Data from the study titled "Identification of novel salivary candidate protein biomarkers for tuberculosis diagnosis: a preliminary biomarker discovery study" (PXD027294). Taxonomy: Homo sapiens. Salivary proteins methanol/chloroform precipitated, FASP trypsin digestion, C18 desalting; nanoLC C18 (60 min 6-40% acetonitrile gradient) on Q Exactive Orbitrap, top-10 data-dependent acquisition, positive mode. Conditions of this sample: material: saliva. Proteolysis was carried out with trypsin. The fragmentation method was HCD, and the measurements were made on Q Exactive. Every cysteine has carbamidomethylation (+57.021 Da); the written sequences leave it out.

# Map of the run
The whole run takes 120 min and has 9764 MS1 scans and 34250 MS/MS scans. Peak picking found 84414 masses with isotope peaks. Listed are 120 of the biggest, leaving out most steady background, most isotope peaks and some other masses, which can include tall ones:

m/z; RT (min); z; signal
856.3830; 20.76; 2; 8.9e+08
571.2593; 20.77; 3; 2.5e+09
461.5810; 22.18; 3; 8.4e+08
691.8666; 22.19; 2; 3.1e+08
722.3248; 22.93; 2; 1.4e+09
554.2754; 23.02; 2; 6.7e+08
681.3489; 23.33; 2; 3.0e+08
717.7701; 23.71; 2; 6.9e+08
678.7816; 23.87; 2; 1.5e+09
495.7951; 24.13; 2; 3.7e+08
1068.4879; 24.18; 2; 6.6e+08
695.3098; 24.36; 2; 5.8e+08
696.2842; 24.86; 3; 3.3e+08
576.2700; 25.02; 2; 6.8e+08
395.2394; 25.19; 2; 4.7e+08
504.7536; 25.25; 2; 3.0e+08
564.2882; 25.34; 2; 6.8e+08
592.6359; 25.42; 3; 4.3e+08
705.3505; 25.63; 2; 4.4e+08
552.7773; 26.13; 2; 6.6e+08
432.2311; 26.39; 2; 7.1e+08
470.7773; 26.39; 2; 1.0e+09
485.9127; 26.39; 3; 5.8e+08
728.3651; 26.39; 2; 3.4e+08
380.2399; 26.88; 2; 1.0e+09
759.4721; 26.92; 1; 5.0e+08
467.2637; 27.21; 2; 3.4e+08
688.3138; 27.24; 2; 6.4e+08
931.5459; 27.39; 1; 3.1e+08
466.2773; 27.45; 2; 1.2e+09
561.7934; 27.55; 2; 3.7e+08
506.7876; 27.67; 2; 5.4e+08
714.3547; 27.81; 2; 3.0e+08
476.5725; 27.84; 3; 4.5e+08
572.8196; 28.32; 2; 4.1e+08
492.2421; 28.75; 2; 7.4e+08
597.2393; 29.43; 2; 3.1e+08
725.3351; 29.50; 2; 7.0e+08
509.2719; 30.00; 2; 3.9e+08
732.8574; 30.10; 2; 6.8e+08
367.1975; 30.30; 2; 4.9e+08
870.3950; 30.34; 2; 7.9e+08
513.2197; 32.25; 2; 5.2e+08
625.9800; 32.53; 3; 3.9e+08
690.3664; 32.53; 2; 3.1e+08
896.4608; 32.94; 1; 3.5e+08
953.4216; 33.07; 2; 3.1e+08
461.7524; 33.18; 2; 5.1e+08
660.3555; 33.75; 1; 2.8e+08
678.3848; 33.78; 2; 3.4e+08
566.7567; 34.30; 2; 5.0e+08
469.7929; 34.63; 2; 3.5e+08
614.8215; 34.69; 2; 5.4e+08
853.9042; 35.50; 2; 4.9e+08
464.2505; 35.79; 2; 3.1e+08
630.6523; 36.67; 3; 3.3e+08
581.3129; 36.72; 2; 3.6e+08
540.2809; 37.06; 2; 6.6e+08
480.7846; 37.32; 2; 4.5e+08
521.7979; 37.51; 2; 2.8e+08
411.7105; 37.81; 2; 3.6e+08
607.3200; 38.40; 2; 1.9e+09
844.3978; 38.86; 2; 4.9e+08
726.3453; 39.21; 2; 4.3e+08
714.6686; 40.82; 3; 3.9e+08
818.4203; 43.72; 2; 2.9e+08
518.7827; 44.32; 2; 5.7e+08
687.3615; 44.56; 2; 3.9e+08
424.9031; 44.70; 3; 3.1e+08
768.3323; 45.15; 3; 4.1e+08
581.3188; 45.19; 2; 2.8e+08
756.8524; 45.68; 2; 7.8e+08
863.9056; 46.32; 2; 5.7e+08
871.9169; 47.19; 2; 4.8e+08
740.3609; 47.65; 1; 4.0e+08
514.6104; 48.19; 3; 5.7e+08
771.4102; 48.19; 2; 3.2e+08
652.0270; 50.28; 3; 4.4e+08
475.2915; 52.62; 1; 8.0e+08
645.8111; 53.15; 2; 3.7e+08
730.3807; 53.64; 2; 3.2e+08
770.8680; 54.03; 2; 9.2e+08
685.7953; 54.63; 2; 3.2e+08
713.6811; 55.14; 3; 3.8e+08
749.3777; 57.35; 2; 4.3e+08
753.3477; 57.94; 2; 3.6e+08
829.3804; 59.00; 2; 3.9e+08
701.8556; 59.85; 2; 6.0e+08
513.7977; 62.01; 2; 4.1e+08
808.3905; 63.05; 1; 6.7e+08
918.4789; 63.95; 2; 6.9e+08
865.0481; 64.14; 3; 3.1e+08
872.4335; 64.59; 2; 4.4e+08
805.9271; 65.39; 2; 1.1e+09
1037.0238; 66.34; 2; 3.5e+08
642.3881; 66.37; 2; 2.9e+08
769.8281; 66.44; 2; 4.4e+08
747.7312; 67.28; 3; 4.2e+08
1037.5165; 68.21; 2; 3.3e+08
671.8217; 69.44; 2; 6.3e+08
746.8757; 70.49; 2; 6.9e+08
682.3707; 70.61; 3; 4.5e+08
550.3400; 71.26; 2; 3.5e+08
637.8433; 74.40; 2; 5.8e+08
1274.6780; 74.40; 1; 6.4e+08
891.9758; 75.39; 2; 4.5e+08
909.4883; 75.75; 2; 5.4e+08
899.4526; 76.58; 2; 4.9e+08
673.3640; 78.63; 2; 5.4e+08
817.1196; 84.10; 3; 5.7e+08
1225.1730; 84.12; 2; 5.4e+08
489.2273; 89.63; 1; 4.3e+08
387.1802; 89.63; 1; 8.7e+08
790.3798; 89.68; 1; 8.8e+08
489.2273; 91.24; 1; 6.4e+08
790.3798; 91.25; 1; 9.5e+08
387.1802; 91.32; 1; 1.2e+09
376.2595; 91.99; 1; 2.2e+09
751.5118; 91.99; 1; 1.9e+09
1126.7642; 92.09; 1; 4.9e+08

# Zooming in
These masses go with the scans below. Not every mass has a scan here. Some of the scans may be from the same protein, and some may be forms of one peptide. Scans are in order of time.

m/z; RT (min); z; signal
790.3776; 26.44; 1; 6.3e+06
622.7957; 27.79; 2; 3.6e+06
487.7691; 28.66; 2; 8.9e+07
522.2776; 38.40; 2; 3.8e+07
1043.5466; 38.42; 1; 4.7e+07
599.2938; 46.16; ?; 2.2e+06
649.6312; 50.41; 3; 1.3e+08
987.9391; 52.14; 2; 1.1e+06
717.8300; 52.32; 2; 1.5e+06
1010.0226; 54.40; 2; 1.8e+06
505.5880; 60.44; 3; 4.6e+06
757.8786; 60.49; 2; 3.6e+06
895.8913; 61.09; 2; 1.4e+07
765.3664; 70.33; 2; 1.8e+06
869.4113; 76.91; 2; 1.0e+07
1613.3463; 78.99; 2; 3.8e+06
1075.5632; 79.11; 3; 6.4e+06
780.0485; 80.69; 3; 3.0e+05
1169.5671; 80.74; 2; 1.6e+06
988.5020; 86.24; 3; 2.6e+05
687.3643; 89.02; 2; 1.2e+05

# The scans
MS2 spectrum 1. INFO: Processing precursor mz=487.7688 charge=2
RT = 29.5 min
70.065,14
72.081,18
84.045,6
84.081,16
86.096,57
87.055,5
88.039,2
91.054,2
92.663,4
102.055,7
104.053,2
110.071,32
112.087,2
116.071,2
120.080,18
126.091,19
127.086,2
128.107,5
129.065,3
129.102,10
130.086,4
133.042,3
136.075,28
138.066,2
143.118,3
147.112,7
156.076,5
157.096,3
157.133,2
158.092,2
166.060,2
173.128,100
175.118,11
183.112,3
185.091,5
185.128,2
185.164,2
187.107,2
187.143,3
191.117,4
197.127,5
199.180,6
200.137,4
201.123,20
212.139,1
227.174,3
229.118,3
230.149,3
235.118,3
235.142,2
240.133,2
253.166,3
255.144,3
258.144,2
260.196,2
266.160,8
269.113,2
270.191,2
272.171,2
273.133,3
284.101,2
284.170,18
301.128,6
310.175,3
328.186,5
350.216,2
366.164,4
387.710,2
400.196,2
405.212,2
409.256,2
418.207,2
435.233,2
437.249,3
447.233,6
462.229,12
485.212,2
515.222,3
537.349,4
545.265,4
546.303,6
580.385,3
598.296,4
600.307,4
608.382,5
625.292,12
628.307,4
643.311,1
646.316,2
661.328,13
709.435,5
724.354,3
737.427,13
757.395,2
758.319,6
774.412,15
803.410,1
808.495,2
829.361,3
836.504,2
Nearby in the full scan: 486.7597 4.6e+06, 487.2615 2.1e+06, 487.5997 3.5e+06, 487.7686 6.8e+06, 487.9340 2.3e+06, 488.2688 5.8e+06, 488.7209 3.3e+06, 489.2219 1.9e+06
Sequences that fit:
  SIIDVYHK (prob. 99%)
Source protein: Protein S100-A8 (S100A8, P05109)
What each peak is:
| m/z | ion |
|---|---|
| 72.081 | immonium V |
| 84.081 | immonium K-NH3 |
| 86.096 | immonium L/I |
| 88.039 | immonium D |
| 110.071 | immonium H |
| 129.102 | y1-H2O+ |
| 130.086 | y1-NH3+ |
| 136.075 | immonium Y |
| 147.112 | y1+ |
| 173.128 | a2+ |
| 183.112 | b2-H2O+ |
| 199.180 | internal II-CO |
| 201.123 | b2+ |
| 227.174 | internal II |
| 229.118 | internal ID |
| 266.160 | y2-H2O+ |
| 273.133 | internal YH-CO |
| 284.170 | y2+ |
| 301.128 | internal YH |
| 328.186 | internal IDV |
| 387.710 | y6++ |
| 400.196 | internal VYH |
| 447.233 | y3+ |
| 515.222 | internal DVYH |
| 546.303 | y4+ |
| 661.328 | y5+ |
| 774.412 | y6+ |

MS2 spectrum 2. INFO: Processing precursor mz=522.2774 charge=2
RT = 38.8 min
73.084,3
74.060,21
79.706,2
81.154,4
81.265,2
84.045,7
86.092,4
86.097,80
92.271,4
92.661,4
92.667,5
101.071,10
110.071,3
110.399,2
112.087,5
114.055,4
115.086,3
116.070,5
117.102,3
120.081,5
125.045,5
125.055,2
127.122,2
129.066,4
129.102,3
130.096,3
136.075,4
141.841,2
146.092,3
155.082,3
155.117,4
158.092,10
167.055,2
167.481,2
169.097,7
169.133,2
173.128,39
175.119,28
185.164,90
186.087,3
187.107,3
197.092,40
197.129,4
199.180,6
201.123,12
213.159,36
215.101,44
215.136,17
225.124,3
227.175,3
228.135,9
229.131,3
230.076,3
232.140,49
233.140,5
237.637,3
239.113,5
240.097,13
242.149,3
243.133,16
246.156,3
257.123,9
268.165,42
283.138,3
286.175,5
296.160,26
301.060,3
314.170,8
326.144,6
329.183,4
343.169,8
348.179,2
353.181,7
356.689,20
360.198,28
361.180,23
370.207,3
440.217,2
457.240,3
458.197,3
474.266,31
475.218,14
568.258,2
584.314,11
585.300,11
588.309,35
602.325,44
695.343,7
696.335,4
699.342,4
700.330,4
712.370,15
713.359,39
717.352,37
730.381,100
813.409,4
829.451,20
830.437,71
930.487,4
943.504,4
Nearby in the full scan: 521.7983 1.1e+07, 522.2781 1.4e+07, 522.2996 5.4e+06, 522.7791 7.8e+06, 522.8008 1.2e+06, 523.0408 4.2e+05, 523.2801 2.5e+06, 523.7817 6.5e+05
Sequences that fit:
  [Acetyl]-ATVQQLEGR (prob. 99%)
Source protein: Fatty acid-binding protein 5 (FABP5, Q01469)
What each peak is:
| m/z | ion |
|---|---|
| 74.060 | immonium T |
| 84.045 | immonium E-H2O |
| 86.097 | immonium L/I |
| 101.071 | immonium Q |
| 112.087 | immonium R-NH3 |
| 114.055 | b1+ |
| 158.092 | y1-NH3+ |
| 173.128 | internal TV-CO |
| 175.119 | y1+ |
| 187.107 | a2+ |
| 197.092 | b2-H2O+ |
| 201.123 | internal TV |
| 215.101 | b2+ |
| 215.136 | internal LE-CO |
| 225.124 | internal LE-H2O |
| 228.135 | internal VQ |
| 229.131 | internal QQ-CO |
| 232.140 | y2+ |
| 237.637 | y4++ |
| 242.149 | internal QL |
| 243.133 | internal LE |
| 257.123 | internal QQ |
| 286.175 | a3+ |
| 296.160 | b3-H2O+ |
| 314.170 | b3+ |
| 329.183 | internal TVQ |
| 343.169 | y3-H2O+ |
| 356.689 | y6-H2O++ |
| 361.180 | y3+ |
| 370.207 | internal QQL |
| 457.240 | y4-NH3+ |
| 474.266 | y4+ |
| 584.314 | y5-H2O+ |
| 585.300 | y5-NH3+ |
| 602.325 | y5+ |
| 712.370 | y6-H2O+ |
| 713.359 | y6-NH3+ |
| 730.381 | y6+ |
| 829.451 | y7+ |
Likely interfering peptide: VILEIDNAR [z=2] - b2+ 213.159, y2+ 246.156, y3+ 360.198, y5+ 588.309, y6+ 717.352, y7+ 830.437

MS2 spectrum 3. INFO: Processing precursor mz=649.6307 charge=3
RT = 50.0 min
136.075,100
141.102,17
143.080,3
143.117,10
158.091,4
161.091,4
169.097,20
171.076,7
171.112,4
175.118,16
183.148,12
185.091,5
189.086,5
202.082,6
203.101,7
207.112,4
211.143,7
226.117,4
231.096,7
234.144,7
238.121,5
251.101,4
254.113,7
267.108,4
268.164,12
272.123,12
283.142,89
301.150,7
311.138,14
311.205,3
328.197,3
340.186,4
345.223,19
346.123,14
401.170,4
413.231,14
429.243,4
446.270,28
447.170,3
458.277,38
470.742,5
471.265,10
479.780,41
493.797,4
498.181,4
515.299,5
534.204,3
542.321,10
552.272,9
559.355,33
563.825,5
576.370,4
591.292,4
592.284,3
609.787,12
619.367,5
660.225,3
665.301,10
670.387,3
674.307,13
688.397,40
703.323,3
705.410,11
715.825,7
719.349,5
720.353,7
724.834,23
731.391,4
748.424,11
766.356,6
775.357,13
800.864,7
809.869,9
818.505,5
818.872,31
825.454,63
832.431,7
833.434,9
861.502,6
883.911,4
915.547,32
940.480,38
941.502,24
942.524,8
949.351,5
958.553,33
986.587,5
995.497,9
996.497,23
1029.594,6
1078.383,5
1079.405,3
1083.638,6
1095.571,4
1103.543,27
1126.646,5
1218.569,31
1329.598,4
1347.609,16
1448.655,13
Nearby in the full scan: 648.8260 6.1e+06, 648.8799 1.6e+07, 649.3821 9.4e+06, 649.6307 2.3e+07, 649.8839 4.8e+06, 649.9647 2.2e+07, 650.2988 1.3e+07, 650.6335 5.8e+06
Sequences that fit:
  YFSTTEDYDHEITGLR (prob. 99%)
Source protein: Pancreatic adenocarcinoma up-regulated factor (ZG16B, Q96DA0)
What each peak is:
| m/z | ion |
|---|---|
| 136.075 | immonium Y |
| 143.117 | internal GL-CO |
| 158.091 | y1-NH3+ |
| 161.091 | internal ST-CO |
| 171.076 | internal ST-H2O |
| 171.112 | internal GL |
| 175.118 | y1+ |
| 185.091 | internal TT-H2O |
| 189.086 | internal ST |
| 203.101 | internal TT |
| 231.096 | internal TE |
| 267.108 | internal HE |
| 283.142 | a2+ |
| 311.138 | b2+ |
| 328.197 | y3-NH3+ |
| 345.223 | y3+ |
| 346.123 | internal TED |
| 413.231 | y7++ |
| 429.243 | y4-NH3+ |
| 446.270 | y4+ |
| 447.170 | internal TTED |
| 470.742 | y8++ |
| 552.272 | y9++ |
| 559.355 | y5+ |
| 609.787 | y10++ |
| 665.301 | y11-H2O++ |
| 670.387 | y6-H2O+ |
| 674.307 | y11++ |
| 688.397 | y6+ |
| 715.825 | y12-H2O++ |
| 724.834 | y12++ |
| 766.356 | y13-H2O++ |
| 775.357 | y13++ |
| 809.869 | y14-H2O++ |
| 818.872 | y14++ |
| 825.454 | y7+ |
| 940.480 | y8+ |
| 1103.543 | y9+ |
| 1218.569 | y10+ |
| 1329.598 | y11-H2O+ |
| 1347.609 | y11+ |
| 1448.655 | y12+ |

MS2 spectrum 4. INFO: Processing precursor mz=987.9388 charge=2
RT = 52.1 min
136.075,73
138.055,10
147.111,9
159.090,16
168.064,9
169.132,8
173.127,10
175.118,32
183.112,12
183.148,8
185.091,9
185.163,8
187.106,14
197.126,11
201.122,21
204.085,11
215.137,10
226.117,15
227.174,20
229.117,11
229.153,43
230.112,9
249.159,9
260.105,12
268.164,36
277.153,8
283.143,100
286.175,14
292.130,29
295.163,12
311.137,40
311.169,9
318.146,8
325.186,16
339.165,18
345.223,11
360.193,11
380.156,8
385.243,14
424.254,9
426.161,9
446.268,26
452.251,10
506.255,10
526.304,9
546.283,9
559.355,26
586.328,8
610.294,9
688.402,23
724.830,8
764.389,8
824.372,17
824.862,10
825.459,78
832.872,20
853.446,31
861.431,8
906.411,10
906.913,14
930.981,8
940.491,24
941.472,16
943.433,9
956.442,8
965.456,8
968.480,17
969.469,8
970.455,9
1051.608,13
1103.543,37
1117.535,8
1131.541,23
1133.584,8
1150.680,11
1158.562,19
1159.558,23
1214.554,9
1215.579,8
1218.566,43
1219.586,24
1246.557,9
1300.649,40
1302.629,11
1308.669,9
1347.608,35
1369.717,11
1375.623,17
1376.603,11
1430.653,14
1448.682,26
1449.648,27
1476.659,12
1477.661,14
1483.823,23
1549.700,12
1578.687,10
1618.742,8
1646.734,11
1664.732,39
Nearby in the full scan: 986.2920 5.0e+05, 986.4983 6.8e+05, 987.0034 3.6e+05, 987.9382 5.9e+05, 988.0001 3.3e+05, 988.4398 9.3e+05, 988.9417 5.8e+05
Against scan 3, this peptide measures about 27.99 Da heavier. The peaks in common include that scan's y6+, y7+, y8+, y9+, y10+, y11+, y12+ and y12++. Moved by the same mass, divided by the ion's charge: that scan's y14++ to 832.872.
Sequences that fit:
  YFS[Formyl]TTEDYDHEITGLR (prob. 80%)
  YFST[Formyl]TEDYDHEITGLR (prob. 5%)
The doubt is over which residue is modified.
Source protein: Pancreatic adenocarcinoma up-regulated factor (ZG16B, Q96DA0)
What each peak is, taking the likeliest candidate:
| m/z | ion |
|---|---|
| 136.075 | immonium Y |
| 175.118 | y1+ |
| 197.126 | internal IT-H2O |
| 215.137 | internal IT |
| 283.143 | a2+ |
| 311.137 | b2+ |
| 345.223 | y3+ |
| 385.243 | internal ITGL |
| 426.161 | b3+ |
| 446.268 | y4+ |
| 559.355 | y5+ |
| 688.402 | y6+ |
| 724.830 | y12++ |
| 824.372 | y14-NH3++ |
| 825.459 | y7+ |
| 832.872 | y14++ |
| 906.411 | y15++ |
| 906.913 | y15++ isotope |
| 940.491 | y8+ |
| 1103.543 | y9+ |
| 1218.566 | y10+ |
| 1347.608 | y11+ |
| 1430.653 | y12-H2O+ |
| 1448.682 | y12+ |
| 1549.700 | y13+ |
| 1646.734 | y14-H2O+ |
| 1664.732 | y14+ |

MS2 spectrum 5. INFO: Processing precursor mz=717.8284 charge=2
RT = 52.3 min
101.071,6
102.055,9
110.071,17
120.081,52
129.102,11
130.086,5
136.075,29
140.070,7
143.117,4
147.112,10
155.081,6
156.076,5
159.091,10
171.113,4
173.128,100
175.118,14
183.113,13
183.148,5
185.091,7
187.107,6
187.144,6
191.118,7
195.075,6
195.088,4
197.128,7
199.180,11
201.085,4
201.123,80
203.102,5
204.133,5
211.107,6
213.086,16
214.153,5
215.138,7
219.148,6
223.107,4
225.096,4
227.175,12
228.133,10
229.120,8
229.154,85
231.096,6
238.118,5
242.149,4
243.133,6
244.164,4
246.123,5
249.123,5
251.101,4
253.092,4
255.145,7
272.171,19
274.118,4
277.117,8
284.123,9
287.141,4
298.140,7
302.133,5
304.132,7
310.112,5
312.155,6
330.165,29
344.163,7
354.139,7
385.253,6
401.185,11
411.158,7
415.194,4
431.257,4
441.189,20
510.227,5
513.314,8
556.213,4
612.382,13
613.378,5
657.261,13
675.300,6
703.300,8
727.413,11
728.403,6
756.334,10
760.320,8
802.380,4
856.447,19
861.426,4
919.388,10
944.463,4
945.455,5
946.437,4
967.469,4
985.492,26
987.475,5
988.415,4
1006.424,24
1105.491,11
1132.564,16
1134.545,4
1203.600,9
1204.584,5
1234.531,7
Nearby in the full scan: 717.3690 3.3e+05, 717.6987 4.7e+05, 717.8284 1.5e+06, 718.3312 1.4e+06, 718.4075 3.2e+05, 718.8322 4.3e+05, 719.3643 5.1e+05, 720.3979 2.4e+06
Sequences that fit:
  SLEVSYVTDHGPM (prob. 90%)
Source protein: Immunoglobulin delta heavy chain (P0DOX3) (or a close relative)
What each peak is:
| m/z | ion |
|---|---|
| 102.055 | immonium E |
| 110.071 | immonium H |
| 136.075 | immonium Y |
| 173.128 | a2+ |
| 183.113 | b2-H2O+ |
| 201.123 | b2+ |
| 304.132 | y3+ |
| 310.112 | internal DHG |
| 312.155 | b3-H2O+ |
| 330.165 | b3+ |
| 354.139 | internal TDH |
| 411.158 | internal TDHG |
| 441.189 | y4+ |
| 556.213 | y5+ |
| 657.261 | y6+ |
| 756.334 | y7+ |
| 861.426 | b8-H2O+ |
| 919.388 | y8+ |
| 988.415 | y9-H2O+ |
| 1006.424 | y9+ |
| 1105.491 | y10+ |
| 1234.531 | y11+ |

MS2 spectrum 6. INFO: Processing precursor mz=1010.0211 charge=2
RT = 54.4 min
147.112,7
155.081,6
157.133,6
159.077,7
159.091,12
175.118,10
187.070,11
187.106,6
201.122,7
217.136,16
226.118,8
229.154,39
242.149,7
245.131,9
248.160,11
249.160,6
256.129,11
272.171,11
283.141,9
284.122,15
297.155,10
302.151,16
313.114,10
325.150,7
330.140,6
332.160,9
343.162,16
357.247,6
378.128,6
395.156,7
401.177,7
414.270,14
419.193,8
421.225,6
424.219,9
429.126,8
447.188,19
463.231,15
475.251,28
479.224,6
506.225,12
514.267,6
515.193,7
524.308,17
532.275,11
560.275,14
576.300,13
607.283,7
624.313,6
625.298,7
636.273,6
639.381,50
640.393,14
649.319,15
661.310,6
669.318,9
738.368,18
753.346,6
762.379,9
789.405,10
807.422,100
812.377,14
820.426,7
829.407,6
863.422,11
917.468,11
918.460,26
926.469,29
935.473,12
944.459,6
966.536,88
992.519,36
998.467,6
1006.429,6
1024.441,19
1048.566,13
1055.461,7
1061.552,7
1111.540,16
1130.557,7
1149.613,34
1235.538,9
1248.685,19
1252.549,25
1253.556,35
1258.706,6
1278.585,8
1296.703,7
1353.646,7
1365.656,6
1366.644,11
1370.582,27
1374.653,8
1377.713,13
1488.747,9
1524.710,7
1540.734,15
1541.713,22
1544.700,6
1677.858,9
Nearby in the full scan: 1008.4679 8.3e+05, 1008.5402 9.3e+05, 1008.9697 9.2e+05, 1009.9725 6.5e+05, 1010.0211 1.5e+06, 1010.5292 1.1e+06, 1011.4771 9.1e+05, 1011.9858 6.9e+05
Sequences that fit:
  ALGGNTQEVTLQPGEYITK (prob. 99%)
Source protein: Pancreatic adenocarcinoma up-regulated factor (ZG16B, Q96DA0)
What each peak is:
| m/z | ion |
|---|---|
| 147.112 | y1+ |
| 157.133 | a2+ |
| 242.149 | b3+ |
| 248.160 | y2+ |
| 283.141 | internal QPG |
| 284.122 | internal PGE |
| 330.140 | internal GGNT |
| 401.177 | internal GNTQ |
| 447.188 | internal PGEY |
| 514.267 | b6+ |
| 524.308 | y4+ |
| 624.313 | b7-H2O+ |
| 625.298 | b7-NH3+ |
| 753.346 | b8-H2O+ |
| 789.405 | y7-H2O+ |
| 807.422 | y7+ |
| 917.468 | y8-H2O+ |
| 918.460 | y8-NH3+ |
| 935.473 | y8+ |
| 1048.566 | y9+ |
| 1149.613 | y10+ |
| 1248.685 | y11+ |
| 1377.713 | y12+ |
| 1488.747 | y13-NH3+ |

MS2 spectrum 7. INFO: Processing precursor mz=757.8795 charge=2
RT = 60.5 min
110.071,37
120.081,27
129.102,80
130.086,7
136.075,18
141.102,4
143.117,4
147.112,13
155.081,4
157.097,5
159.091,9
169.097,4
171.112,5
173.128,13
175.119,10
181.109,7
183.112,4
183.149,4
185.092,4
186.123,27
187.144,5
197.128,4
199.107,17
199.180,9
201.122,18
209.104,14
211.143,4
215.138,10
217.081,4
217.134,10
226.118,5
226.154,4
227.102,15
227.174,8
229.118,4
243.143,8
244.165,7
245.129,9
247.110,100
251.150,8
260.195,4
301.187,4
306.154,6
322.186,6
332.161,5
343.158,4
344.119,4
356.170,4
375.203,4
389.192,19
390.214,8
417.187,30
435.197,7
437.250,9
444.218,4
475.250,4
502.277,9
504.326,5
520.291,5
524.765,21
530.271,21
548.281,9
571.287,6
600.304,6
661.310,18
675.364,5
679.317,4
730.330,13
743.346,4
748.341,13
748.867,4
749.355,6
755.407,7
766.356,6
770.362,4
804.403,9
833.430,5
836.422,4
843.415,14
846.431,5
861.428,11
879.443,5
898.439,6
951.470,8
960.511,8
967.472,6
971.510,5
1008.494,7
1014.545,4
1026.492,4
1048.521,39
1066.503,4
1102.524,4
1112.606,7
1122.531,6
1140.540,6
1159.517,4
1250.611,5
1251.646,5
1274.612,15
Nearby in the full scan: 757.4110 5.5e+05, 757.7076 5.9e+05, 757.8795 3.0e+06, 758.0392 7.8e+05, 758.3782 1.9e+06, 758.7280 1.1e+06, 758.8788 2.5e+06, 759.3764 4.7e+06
Sequences that fit:
  EPAHLMSLFGGKPM (prob. 99%)
Source protein: Gelsolin (GSN, P06396)
What each peak is:
| m/z | ion |
|---|---|
| 110.071 | immonium H |
| 120.081 | immonium F |
| 199.107 | a2+ |
| 227.102 | b2+ |
| 243.143 | internal GGK |
| 247.110 | y2+ |
| 306.154 | internal PAH |
| 322.186 | internal AHL |
| 332.161 | internal LMS |
| 375.203 | y3+ |
| 390.214 | internal FGGK |
| 417.187 | b4-H2O+ |
| 435.197 | b4+ |
| 530.271 | b5-H2O+ |
| 548.281 | b5+ |
| 600.304 | y11-H2O++ |
| 661.310 | b6-H2O+ |
| 679.317 | b6+ |
| 748.341 | b7-H2O+ |
| 748.867 | parent-H2O++ |
| 749.355 | parent-NH3++ |
| 766.356 | b7+ |
| 836.422 | y8+ |
| 861.428 | b8-H2O+ |
| 879.443 | b8+ |
| 967.472 | y9+ |
| 1008.494 | b9-H2O+ |
| 1026.492 | b9+ |
| 1122.531 | b11-H2O+ |
| 1140.540 | b11+ |
| 1250.611 | b12-H2O+ |

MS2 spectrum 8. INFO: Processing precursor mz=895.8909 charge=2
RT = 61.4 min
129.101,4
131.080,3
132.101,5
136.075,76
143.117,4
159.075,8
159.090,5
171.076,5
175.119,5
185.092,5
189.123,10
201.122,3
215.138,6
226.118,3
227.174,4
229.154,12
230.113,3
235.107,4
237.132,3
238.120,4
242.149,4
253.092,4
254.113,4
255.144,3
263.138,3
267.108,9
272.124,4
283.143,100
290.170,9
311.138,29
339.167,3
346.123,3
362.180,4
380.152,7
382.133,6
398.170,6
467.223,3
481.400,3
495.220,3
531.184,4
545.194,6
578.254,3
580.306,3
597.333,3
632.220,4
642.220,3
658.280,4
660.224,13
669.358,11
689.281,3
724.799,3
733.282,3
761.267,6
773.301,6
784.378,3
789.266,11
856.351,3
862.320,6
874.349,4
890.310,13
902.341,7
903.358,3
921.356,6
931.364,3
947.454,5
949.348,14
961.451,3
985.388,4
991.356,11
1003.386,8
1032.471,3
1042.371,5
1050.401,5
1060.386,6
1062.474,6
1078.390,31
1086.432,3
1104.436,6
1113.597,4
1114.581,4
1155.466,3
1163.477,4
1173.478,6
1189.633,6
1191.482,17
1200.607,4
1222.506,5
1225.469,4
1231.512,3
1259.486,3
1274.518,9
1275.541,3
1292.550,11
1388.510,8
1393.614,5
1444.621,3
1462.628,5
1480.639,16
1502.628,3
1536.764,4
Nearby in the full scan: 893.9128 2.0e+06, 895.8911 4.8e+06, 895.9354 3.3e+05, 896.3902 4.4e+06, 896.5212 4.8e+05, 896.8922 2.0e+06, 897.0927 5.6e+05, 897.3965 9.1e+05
Against scan 3, this peptide measures about 156.10 Da lighter. Recurring here: that scan's b2+. Moved by the same mass: scan 3's y3+ to 189.123 (y2+ here), y4+ to 290.170 (y3+ here), y7+ to 669.358 (y6+ here), y8+ to 784.378 (y7+ here), y9+ to 947.454 (y8+ here).
Sequences that fit:
  YFSTTEDYDHEITGL (prob. 99%)
Source protein: Pancreatic adenocarcinoma up-regulated factor (ZG16B, Q96DA0)
What each peak is:
| m/z | ion |
|---|---|
| 131.080 | internal TG-CO |
| 132.101 | y1+ |
| 136.075 | immonium Y |
| 159.075 | internal TG |
| 189.123 | y2+ |
| 215.138 | internal IT |
| 235.107 | internal FS |
| 253.092 | internal DH |
| 267.108 | internal HE |
| 283.143 | a2+ |
| 290.170 | y3+ |
| 311.138 | b2+ |
| 346.123 | internal TED |
| 382.133 | internal DHE |
| 398.170 | b3+ |
| 495.220 | internal DHEI |
| 531.184 | internal DYDH |
| 545.194 | internal YDHE |
| 669.358 | y6+ |
| 784.378 | y7+ |
| 947.454 | y8+ |
| 1062.474 | y9+ |
| 1259.486 | b10+ |
| 1292.550 | y11+ |
| 1388.510 | b11+ |
| 1393.614 | y12+ |
| 1462.628 | y13-H2O+ |
| 1480.639 | y13+ |

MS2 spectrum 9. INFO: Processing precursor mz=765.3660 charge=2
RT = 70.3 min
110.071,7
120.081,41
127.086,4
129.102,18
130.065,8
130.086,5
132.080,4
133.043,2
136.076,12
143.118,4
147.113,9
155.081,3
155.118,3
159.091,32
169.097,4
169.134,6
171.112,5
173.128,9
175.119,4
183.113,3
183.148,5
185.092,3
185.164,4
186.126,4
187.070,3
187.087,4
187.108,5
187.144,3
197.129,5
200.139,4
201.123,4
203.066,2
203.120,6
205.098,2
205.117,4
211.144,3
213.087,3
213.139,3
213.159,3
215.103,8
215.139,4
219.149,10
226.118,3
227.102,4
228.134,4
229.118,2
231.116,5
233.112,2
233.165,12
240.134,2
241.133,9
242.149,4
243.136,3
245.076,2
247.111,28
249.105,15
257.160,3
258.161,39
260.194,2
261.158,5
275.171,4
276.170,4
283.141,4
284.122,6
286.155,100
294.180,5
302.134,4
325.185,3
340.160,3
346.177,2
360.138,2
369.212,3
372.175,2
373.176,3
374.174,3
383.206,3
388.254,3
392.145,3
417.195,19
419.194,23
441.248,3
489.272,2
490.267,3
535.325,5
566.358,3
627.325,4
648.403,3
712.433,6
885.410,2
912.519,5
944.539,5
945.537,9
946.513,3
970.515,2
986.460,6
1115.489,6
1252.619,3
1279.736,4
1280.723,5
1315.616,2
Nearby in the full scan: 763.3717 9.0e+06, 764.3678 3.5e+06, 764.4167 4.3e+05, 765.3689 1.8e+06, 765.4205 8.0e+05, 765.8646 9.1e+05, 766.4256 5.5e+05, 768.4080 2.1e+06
Sequences that fit:
  VDSLETEEWFFK (prob. 90%)
Source protein: Tyrosine-protein kinase HCK (HCK, P08631)
What each peak is:
| m/z | ion |
|---|---|
| 120.081 | immonium F |
| 129.102 | y1-H2O+ |
| 130.086 | y1-NH3+ |
| 147.113 | y1+ |
| 159.091 | immonium W |
| 187.108 | a2+ |
| 215.103 | b2+ |
| 276.170 | y2-H2O+ |
| 284.122 | b3-H2O+ |
| 294.180 | y2+ |
| 302.134 | b3+ |
| 441.248 | y3+ |
| 627.325 | y4+ |
| 885.410 | y6+ |
| 986.460 | y7+ |
| 1115.489 | y8+ |
| 1315.616 | y10+ |

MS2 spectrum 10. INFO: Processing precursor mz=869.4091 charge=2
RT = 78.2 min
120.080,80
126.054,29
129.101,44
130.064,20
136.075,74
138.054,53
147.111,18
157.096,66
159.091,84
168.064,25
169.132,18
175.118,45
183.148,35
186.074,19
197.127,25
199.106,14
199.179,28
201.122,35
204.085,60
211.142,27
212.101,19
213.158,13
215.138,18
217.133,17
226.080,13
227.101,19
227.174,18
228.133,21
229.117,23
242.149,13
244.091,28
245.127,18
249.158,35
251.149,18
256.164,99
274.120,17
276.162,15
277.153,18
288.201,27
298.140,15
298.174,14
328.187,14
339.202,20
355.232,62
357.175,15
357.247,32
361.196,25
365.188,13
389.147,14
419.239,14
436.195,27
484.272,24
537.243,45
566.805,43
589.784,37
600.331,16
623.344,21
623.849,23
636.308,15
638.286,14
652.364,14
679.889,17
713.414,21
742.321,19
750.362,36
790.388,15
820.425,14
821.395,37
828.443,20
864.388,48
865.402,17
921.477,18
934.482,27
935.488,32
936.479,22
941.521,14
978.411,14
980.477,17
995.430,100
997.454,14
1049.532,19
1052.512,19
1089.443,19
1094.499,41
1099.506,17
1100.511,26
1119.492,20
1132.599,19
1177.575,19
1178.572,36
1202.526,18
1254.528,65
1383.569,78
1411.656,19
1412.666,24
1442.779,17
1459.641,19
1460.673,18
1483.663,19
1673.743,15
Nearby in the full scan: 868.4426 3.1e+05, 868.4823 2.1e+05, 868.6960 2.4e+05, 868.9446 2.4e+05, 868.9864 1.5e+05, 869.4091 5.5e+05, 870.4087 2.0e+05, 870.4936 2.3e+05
Sequences that fit:
  [Carbamyl]-LVVECVMNNVTCTR (prob. 90%)
Source protein: Fatty acid-binding protein 5 (FABP5, Q01469)
What each peak is:
| m/z | ion |
|---|---|
| 129.101 | a1+ |
| 157.096 | b1+ |
| 175.118 | y1+ |
| 256.164 | b2+ |
| 276.162 | y2+ |
| 328.187 | internal VVE |
| 355.232 | b3+ |
| 389.147 | internal VEC |
| 436.195 | y3+ |
| 484.272 | b4+ |
| 537.243 | y4+ |
| 636.308 | y5+ |
| 750.362 | y6+ |
| 864.388 | y7+ |
| 978.411 | y8-NH3+ |
| 995.430 | y8+ |
| 1094.499 | y9+ |
| 1254.528 | y10+ |
| 1383.569 | y11+ |

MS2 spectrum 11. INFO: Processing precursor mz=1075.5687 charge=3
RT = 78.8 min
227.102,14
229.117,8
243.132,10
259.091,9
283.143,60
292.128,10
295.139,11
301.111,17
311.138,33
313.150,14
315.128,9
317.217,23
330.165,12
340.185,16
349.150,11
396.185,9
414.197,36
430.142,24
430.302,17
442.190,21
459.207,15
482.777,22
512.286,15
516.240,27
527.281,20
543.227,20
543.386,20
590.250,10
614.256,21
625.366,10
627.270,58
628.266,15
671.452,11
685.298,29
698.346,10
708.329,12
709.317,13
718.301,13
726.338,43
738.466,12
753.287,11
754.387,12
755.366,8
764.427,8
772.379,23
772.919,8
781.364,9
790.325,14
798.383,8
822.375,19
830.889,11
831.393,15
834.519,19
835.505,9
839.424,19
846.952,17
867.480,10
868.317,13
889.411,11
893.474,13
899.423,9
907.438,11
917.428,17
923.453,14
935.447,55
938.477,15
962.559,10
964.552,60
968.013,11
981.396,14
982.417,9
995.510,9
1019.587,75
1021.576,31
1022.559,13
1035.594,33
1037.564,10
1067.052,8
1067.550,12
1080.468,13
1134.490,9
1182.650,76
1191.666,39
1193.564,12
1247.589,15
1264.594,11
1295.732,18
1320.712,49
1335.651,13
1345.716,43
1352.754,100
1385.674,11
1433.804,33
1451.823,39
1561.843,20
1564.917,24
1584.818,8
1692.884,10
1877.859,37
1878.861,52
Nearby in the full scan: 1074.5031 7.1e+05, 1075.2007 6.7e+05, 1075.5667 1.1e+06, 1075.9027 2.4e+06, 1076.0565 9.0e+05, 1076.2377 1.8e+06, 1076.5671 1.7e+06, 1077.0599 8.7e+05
Sequences that fit:
  LDGQISSAYPSQEGQVLVGIYGQYQLLGIK (prob. 99%)
Source protein: Pancreatic adenocarcinoma up-regulated factor (ZG16B, Q96DA0)
What each peak is:
| m/z | ion |
|---|---|
| 229.117 | b2+ |
| 295.139 | internal PSQ-H2O |
| 313.150 | internal PSQ |
| 315.128 | internal QEG |
| 317.217 | y3+ |
| 349.150 | internal YGQ |
| 396.185 | b4-H2O+ |
| 414.197 | b4+ |
| 430.302 | y4+ |
| 442.190 | internal PSQE |
| 527.281 | b5+ |
| 543.386 | y5+ |
| 627.270 | internal PSQEGQ |
| 772.379 | b8+ |
| 917.428 | b9-H2O+ |
| 935.447 | b9+ |
| 962.559 | y8+ |
| 1019.587 | y9+ |
| 1182.650 | y10+ |
| 1247.589 | b12+ |
| 1295.732 | y11+ |
| 1352.754 | y12+ |
| 1451.823 | y13+ |
| 1564.917 | y14+ |

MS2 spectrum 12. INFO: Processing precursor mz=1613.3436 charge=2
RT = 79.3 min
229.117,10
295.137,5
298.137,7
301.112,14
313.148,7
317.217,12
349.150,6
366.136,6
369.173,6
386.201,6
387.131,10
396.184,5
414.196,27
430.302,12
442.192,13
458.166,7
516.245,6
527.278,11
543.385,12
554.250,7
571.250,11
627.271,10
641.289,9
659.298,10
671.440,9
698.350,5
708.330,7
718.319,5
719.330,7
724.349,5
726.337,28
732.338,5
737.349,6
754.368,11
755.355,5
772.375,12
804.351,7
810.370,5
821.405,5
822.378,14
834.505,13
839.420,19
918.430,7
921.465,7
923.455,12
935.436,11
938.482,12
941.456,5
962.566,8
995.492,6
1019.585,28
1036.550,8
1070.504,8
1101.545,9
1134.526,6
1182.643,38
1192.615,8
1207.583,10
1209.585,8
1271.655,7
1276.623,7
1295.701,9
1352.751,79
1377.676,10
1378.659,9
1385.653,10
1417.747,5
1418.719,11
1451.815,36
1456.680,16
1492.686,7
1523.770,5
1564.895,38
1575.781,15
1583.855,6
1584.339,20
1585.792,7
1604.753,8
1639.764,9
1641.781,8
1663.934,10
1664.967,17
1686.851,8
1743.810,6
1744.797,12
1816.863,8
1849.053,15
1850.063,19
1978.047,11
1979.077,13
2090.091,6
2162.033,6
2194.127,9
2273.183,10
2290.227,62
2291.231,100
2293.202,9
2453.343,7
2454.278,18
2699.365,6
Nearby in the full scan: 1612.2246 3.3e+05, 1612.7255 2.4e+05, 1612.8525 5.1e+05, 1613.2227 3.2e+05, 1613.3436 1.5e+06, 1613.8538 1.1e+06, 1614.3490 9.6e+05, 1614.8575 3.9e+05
Sequences that fit:
  LDGQISSAYPSQ[Deamidated]EGQVLVGIYGQYQLLGIK (prob. 40%)
  LDGQISSAYPSQEGQ[Deamidated]VLVGIYGQYQLLGIK (prob. 20%)
  LDGQISSAYPSQEGQVLVGIYGQYQLLGIK via the M+1 peak (prob. 15%)
Source protein: Pancreatic adenocarcinoma up-regulated factor (ZG16B, Q96DA0), if the peptide is right
What each peak is, taking the likeliest candidate:
| m/z | ion |
|---|---|
| 229.117 | b2+ |
| 301.112 | internal DGQ |
| 317.217 | y3+ |
| 349.150 | internal YGQ |
| 386.201 | a4+ |
| 396.184 | b4-H2O+ |
| 414.196 | b4+ |
| 430.302 | y4+ |
| 527.278 | b5+ |
| 543.385 | y5+ |
| 671.440 | y6+ |
| 754.368 | b8-H2O+ |
| 755.355 | b8-NH3+ |
| 772.375 | b8+ |
| 834.505 | y7+ |
| 935.436 | b9+ |
| 962.566 | y8+ |
| 1019.585 | y9+ |
| 1182.643 | y10+ |
| 1352.751 | y12+ |
| 1451.815 | y13+ |
| 1564.895 | y14+ |
| 1849.053 | y17+ |
| 1850.063 | y17+ isotope |
| 2090.091 | y19-NH3+ |
| 2273.183 | y21-H2O+ |
| 2291.231 | y21+ |
| 2454.278 | y22+ |
| 2699.365 | y25+ |

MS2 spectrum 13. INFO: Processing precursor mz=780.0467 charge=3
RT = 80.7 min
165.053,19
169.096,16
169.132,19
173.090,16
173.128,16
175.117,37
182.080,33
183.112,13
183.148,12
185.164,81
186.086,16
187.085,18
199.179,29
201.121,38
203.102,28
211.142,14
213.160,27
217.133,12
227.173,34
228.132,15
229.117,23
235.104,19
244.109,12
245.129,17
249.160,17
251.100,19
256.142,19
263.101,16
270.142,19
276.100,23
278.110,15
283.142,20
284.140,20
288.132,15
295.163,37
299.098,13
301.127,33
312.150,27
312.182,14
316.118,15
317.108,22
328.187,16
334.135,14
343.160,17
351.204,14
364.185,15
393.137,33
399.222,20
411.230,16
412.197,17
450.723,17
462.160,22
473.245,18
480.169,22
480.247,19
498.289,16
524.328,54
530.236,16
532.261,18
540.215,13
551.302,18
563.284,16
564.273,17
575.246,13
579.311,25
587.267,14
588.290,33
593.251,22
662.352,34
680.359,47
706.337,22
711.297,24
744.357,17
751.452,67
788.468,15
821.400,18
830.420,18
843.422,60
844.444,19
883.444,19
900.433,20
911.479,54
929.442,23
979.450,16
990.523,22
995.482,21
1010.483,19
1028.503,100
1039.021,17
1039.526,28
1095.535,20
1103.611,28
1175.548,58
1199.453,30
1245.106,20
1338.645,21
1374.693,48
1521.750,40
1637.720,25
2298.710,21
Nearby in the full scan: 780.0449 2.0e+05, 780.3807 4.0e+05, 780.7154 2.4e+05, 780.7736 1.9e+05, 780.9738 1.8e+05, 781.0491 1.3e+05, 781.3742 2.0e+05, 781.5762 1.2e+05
Sequences that fit:
  VPVDPATYGQFYGGDSYIILY (prob. 90%)
Source protein: Gelsolin (GSN, P06396)
What each peak is:
| m/z | ion |
|---|---|
| 169.132 | a2+ |
| 182.080 | y1+ |
| 295.163 | y2+ |
| 411.230 | b4+ |
| 579.311 | b6+ |
| 662.352 | b7-H2O+ |
| 680.359 | b7+ |
| 843.422 | b8+ |
| 900.433 | b9+ |
| 1010.483 | b10-H2O+ |
| 1028.503 | b10+ |
| 1338.645 | b12+ |
| 1637.720 | b16-NH3+ |

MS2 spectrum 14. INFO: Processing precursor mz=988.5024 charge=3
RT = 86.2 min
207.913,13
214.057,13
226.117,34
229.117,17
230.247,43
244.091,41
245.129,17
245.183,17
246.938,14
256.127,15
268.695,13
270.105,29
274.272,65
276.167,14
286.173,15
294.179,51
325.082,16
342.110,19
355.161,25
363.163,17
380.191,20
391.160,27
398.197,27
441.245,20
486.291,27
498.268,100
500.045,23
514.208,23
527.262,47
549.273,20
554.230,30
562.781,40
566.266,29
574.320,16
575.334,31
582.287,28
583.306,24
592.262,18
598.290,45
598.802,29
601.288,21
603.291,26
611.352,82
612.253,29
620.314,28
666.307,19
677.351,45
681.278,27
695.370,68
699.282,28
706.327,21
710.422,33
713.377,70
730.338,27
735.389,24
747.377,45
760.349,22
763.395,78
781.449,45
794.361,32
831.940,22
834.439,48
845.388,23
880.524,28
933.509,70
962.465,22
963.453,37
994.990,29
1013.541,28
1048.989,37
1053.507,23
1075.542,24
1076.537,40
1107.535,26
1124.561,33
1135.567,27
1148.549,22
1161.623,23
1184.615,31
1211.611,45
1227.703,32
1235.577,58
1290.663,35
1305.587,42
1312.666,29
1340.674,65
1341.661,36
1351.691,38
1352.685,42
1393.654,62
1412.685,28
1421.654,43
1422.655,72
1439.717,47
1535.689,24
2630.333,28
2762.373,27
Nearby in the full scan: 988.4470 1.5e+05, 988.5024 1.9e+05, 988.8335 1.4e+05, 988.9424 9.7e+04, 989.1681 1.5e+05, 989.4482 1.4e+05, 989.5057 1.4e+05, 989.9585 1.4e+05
Sequences that fit:
  TGPAATTLPDGAAAESLVES[Formyl]SEVAVIGFFK (prob. 45%)
  TGPAATTLPDGAAAESLVESS[Formyl]EVAVIGFFK (prob. 45%)
The doubt is over which residue is modified.
Source protein: Protein disulfide-isomerase (P4HB, P07237)
What each peak is, taking the likeliest candidate:
| m/z | ion |
|---|---|
| 226.117 | internal GPA |
| 244.091 | internal DGA |
| 256.127 | b3+ |
| 270.105 | internal PDG |
| 276.167 | y2-H2O+ |
| 294.179 | y2+ |
| 380.191 | b5-H2O+ |
| 398.197 | b5+ |
| 441.245 | y3+ |
| 498.268 | y4+ |
| 582.287 | b7-H2O+ |
| 611.352 | y5+ |
| 695.370 | b8-H2O+ |
| 710.422 | y6+ |
| 713.377 | b8+ |
| 781.449 | y7+ |
| 880.524 | y8+ |
| 1053.507 | b12+ |
| 1124.561 | b13+ |
| 1211.611 | y11+ |
| 1340.674 | y12+ |
| 1393.654 | b16-H2O+ |
| 1439.717 | y13+ |

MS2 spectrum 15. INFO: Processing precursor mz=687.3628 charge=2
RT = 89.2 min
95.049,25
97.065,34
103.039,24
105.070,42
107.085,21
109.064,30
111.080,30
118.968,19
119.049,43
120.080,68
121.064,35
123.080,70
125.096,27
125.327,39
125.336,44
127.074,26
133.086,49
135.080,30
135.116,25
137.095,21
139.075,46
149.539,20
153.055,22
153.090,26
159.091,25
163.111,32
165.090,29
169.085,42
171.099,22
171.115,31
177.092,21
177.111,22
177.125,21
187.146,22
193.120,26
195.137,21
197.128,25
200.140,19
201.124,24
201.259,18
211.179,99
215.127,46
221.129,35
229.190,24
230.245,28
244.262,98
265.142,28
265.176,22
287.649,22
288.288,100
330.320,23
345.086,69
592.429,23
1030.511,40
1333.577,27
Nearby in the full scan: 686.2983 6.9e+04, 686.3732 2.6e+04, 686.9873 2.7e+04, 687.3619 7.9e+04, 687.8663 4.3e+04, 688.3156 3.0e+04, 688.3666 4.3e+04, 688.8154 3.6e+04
Sequences that fit: no peptide assigned

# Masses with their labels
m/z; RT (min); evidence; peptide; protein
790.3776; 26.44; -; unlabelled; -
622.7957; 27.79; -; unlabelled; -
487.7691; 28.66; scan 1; SIIDVYHK; S100A8
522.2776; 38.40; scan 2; [Acetyl]-ATVQQLEGR; FABP5
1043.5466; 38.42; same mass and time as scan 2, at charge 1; [Acetyl]-ATVQQLEGR; FABP5
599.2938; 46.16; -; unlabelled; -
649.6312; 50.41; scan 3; YFSTTEDYDHEITGLR; ZG16B
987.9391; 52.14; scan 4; YFS[Formyl]TTEDYDHEITGLR (site uncertain); ZG16B
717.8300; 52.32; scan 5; SLEVSYVTDHGPM; Immunoglobulin delta heavy chain (P0DOX3) (or a close relative)
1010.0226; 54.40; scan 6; ALGGNTQEVTLQPGEYITK; ZG16B
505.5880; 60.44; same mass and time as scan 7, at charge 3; EPAHLMSLFGGKPM; GSN
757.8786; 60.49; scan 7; EPAHLMSLFGGKPM; GSN
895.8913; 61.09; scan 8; YFSTTEDYDHEITGL; ZG16B
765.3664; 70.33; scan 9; VDSLETEEWFFK; HCK
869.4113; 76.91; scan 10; [Carbamyl]-LVVECVMNNVTCTR; FABP5
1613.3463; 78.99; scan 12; LDGQISSAYPSQ[Deamidated]EGQVLVGIYGQYQLLGIK (only a guess); ZG16B, if the peptide is right
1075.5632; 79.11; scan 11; LDGQISSAYPSQEGQVLVGIYGQYQLLGIK; ZG16B
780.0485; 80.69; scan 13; VPVDPATYGQFYGGDSYIILY; GSN
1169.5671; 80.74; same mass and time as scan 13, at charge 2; VPVDPATYGQFYGGDSYIILY; GSN
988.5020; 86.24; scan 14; TGPAATTLPDGAAAESLVES[Formyl]SEVAVIGFFK (site uncertain); P4HB
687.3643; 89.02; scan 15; unlabelled; -

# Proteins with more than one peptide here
- Scans 2 and 10: 2 peptides of Fatty acid-binding protein 5 (FABP5, Q01469). These scans cover residues 2-10 and 116-129 of its 135 residues.
- Scans 3, 4, 6, 8 and 11: 4 peptides of Pancreatic adenocarcinoma up-regulated factor (ZG16B, Q96DA0). These scans cover residues 27-42, 67-85 and 112-141 of its 172 residues. Scan 12 may belong here too.
- Scans 7 and 13: 2 peptides of Gelsolin (GSN, P06396). These scans cover residues 458-478 and 531-544 of its 782 residues.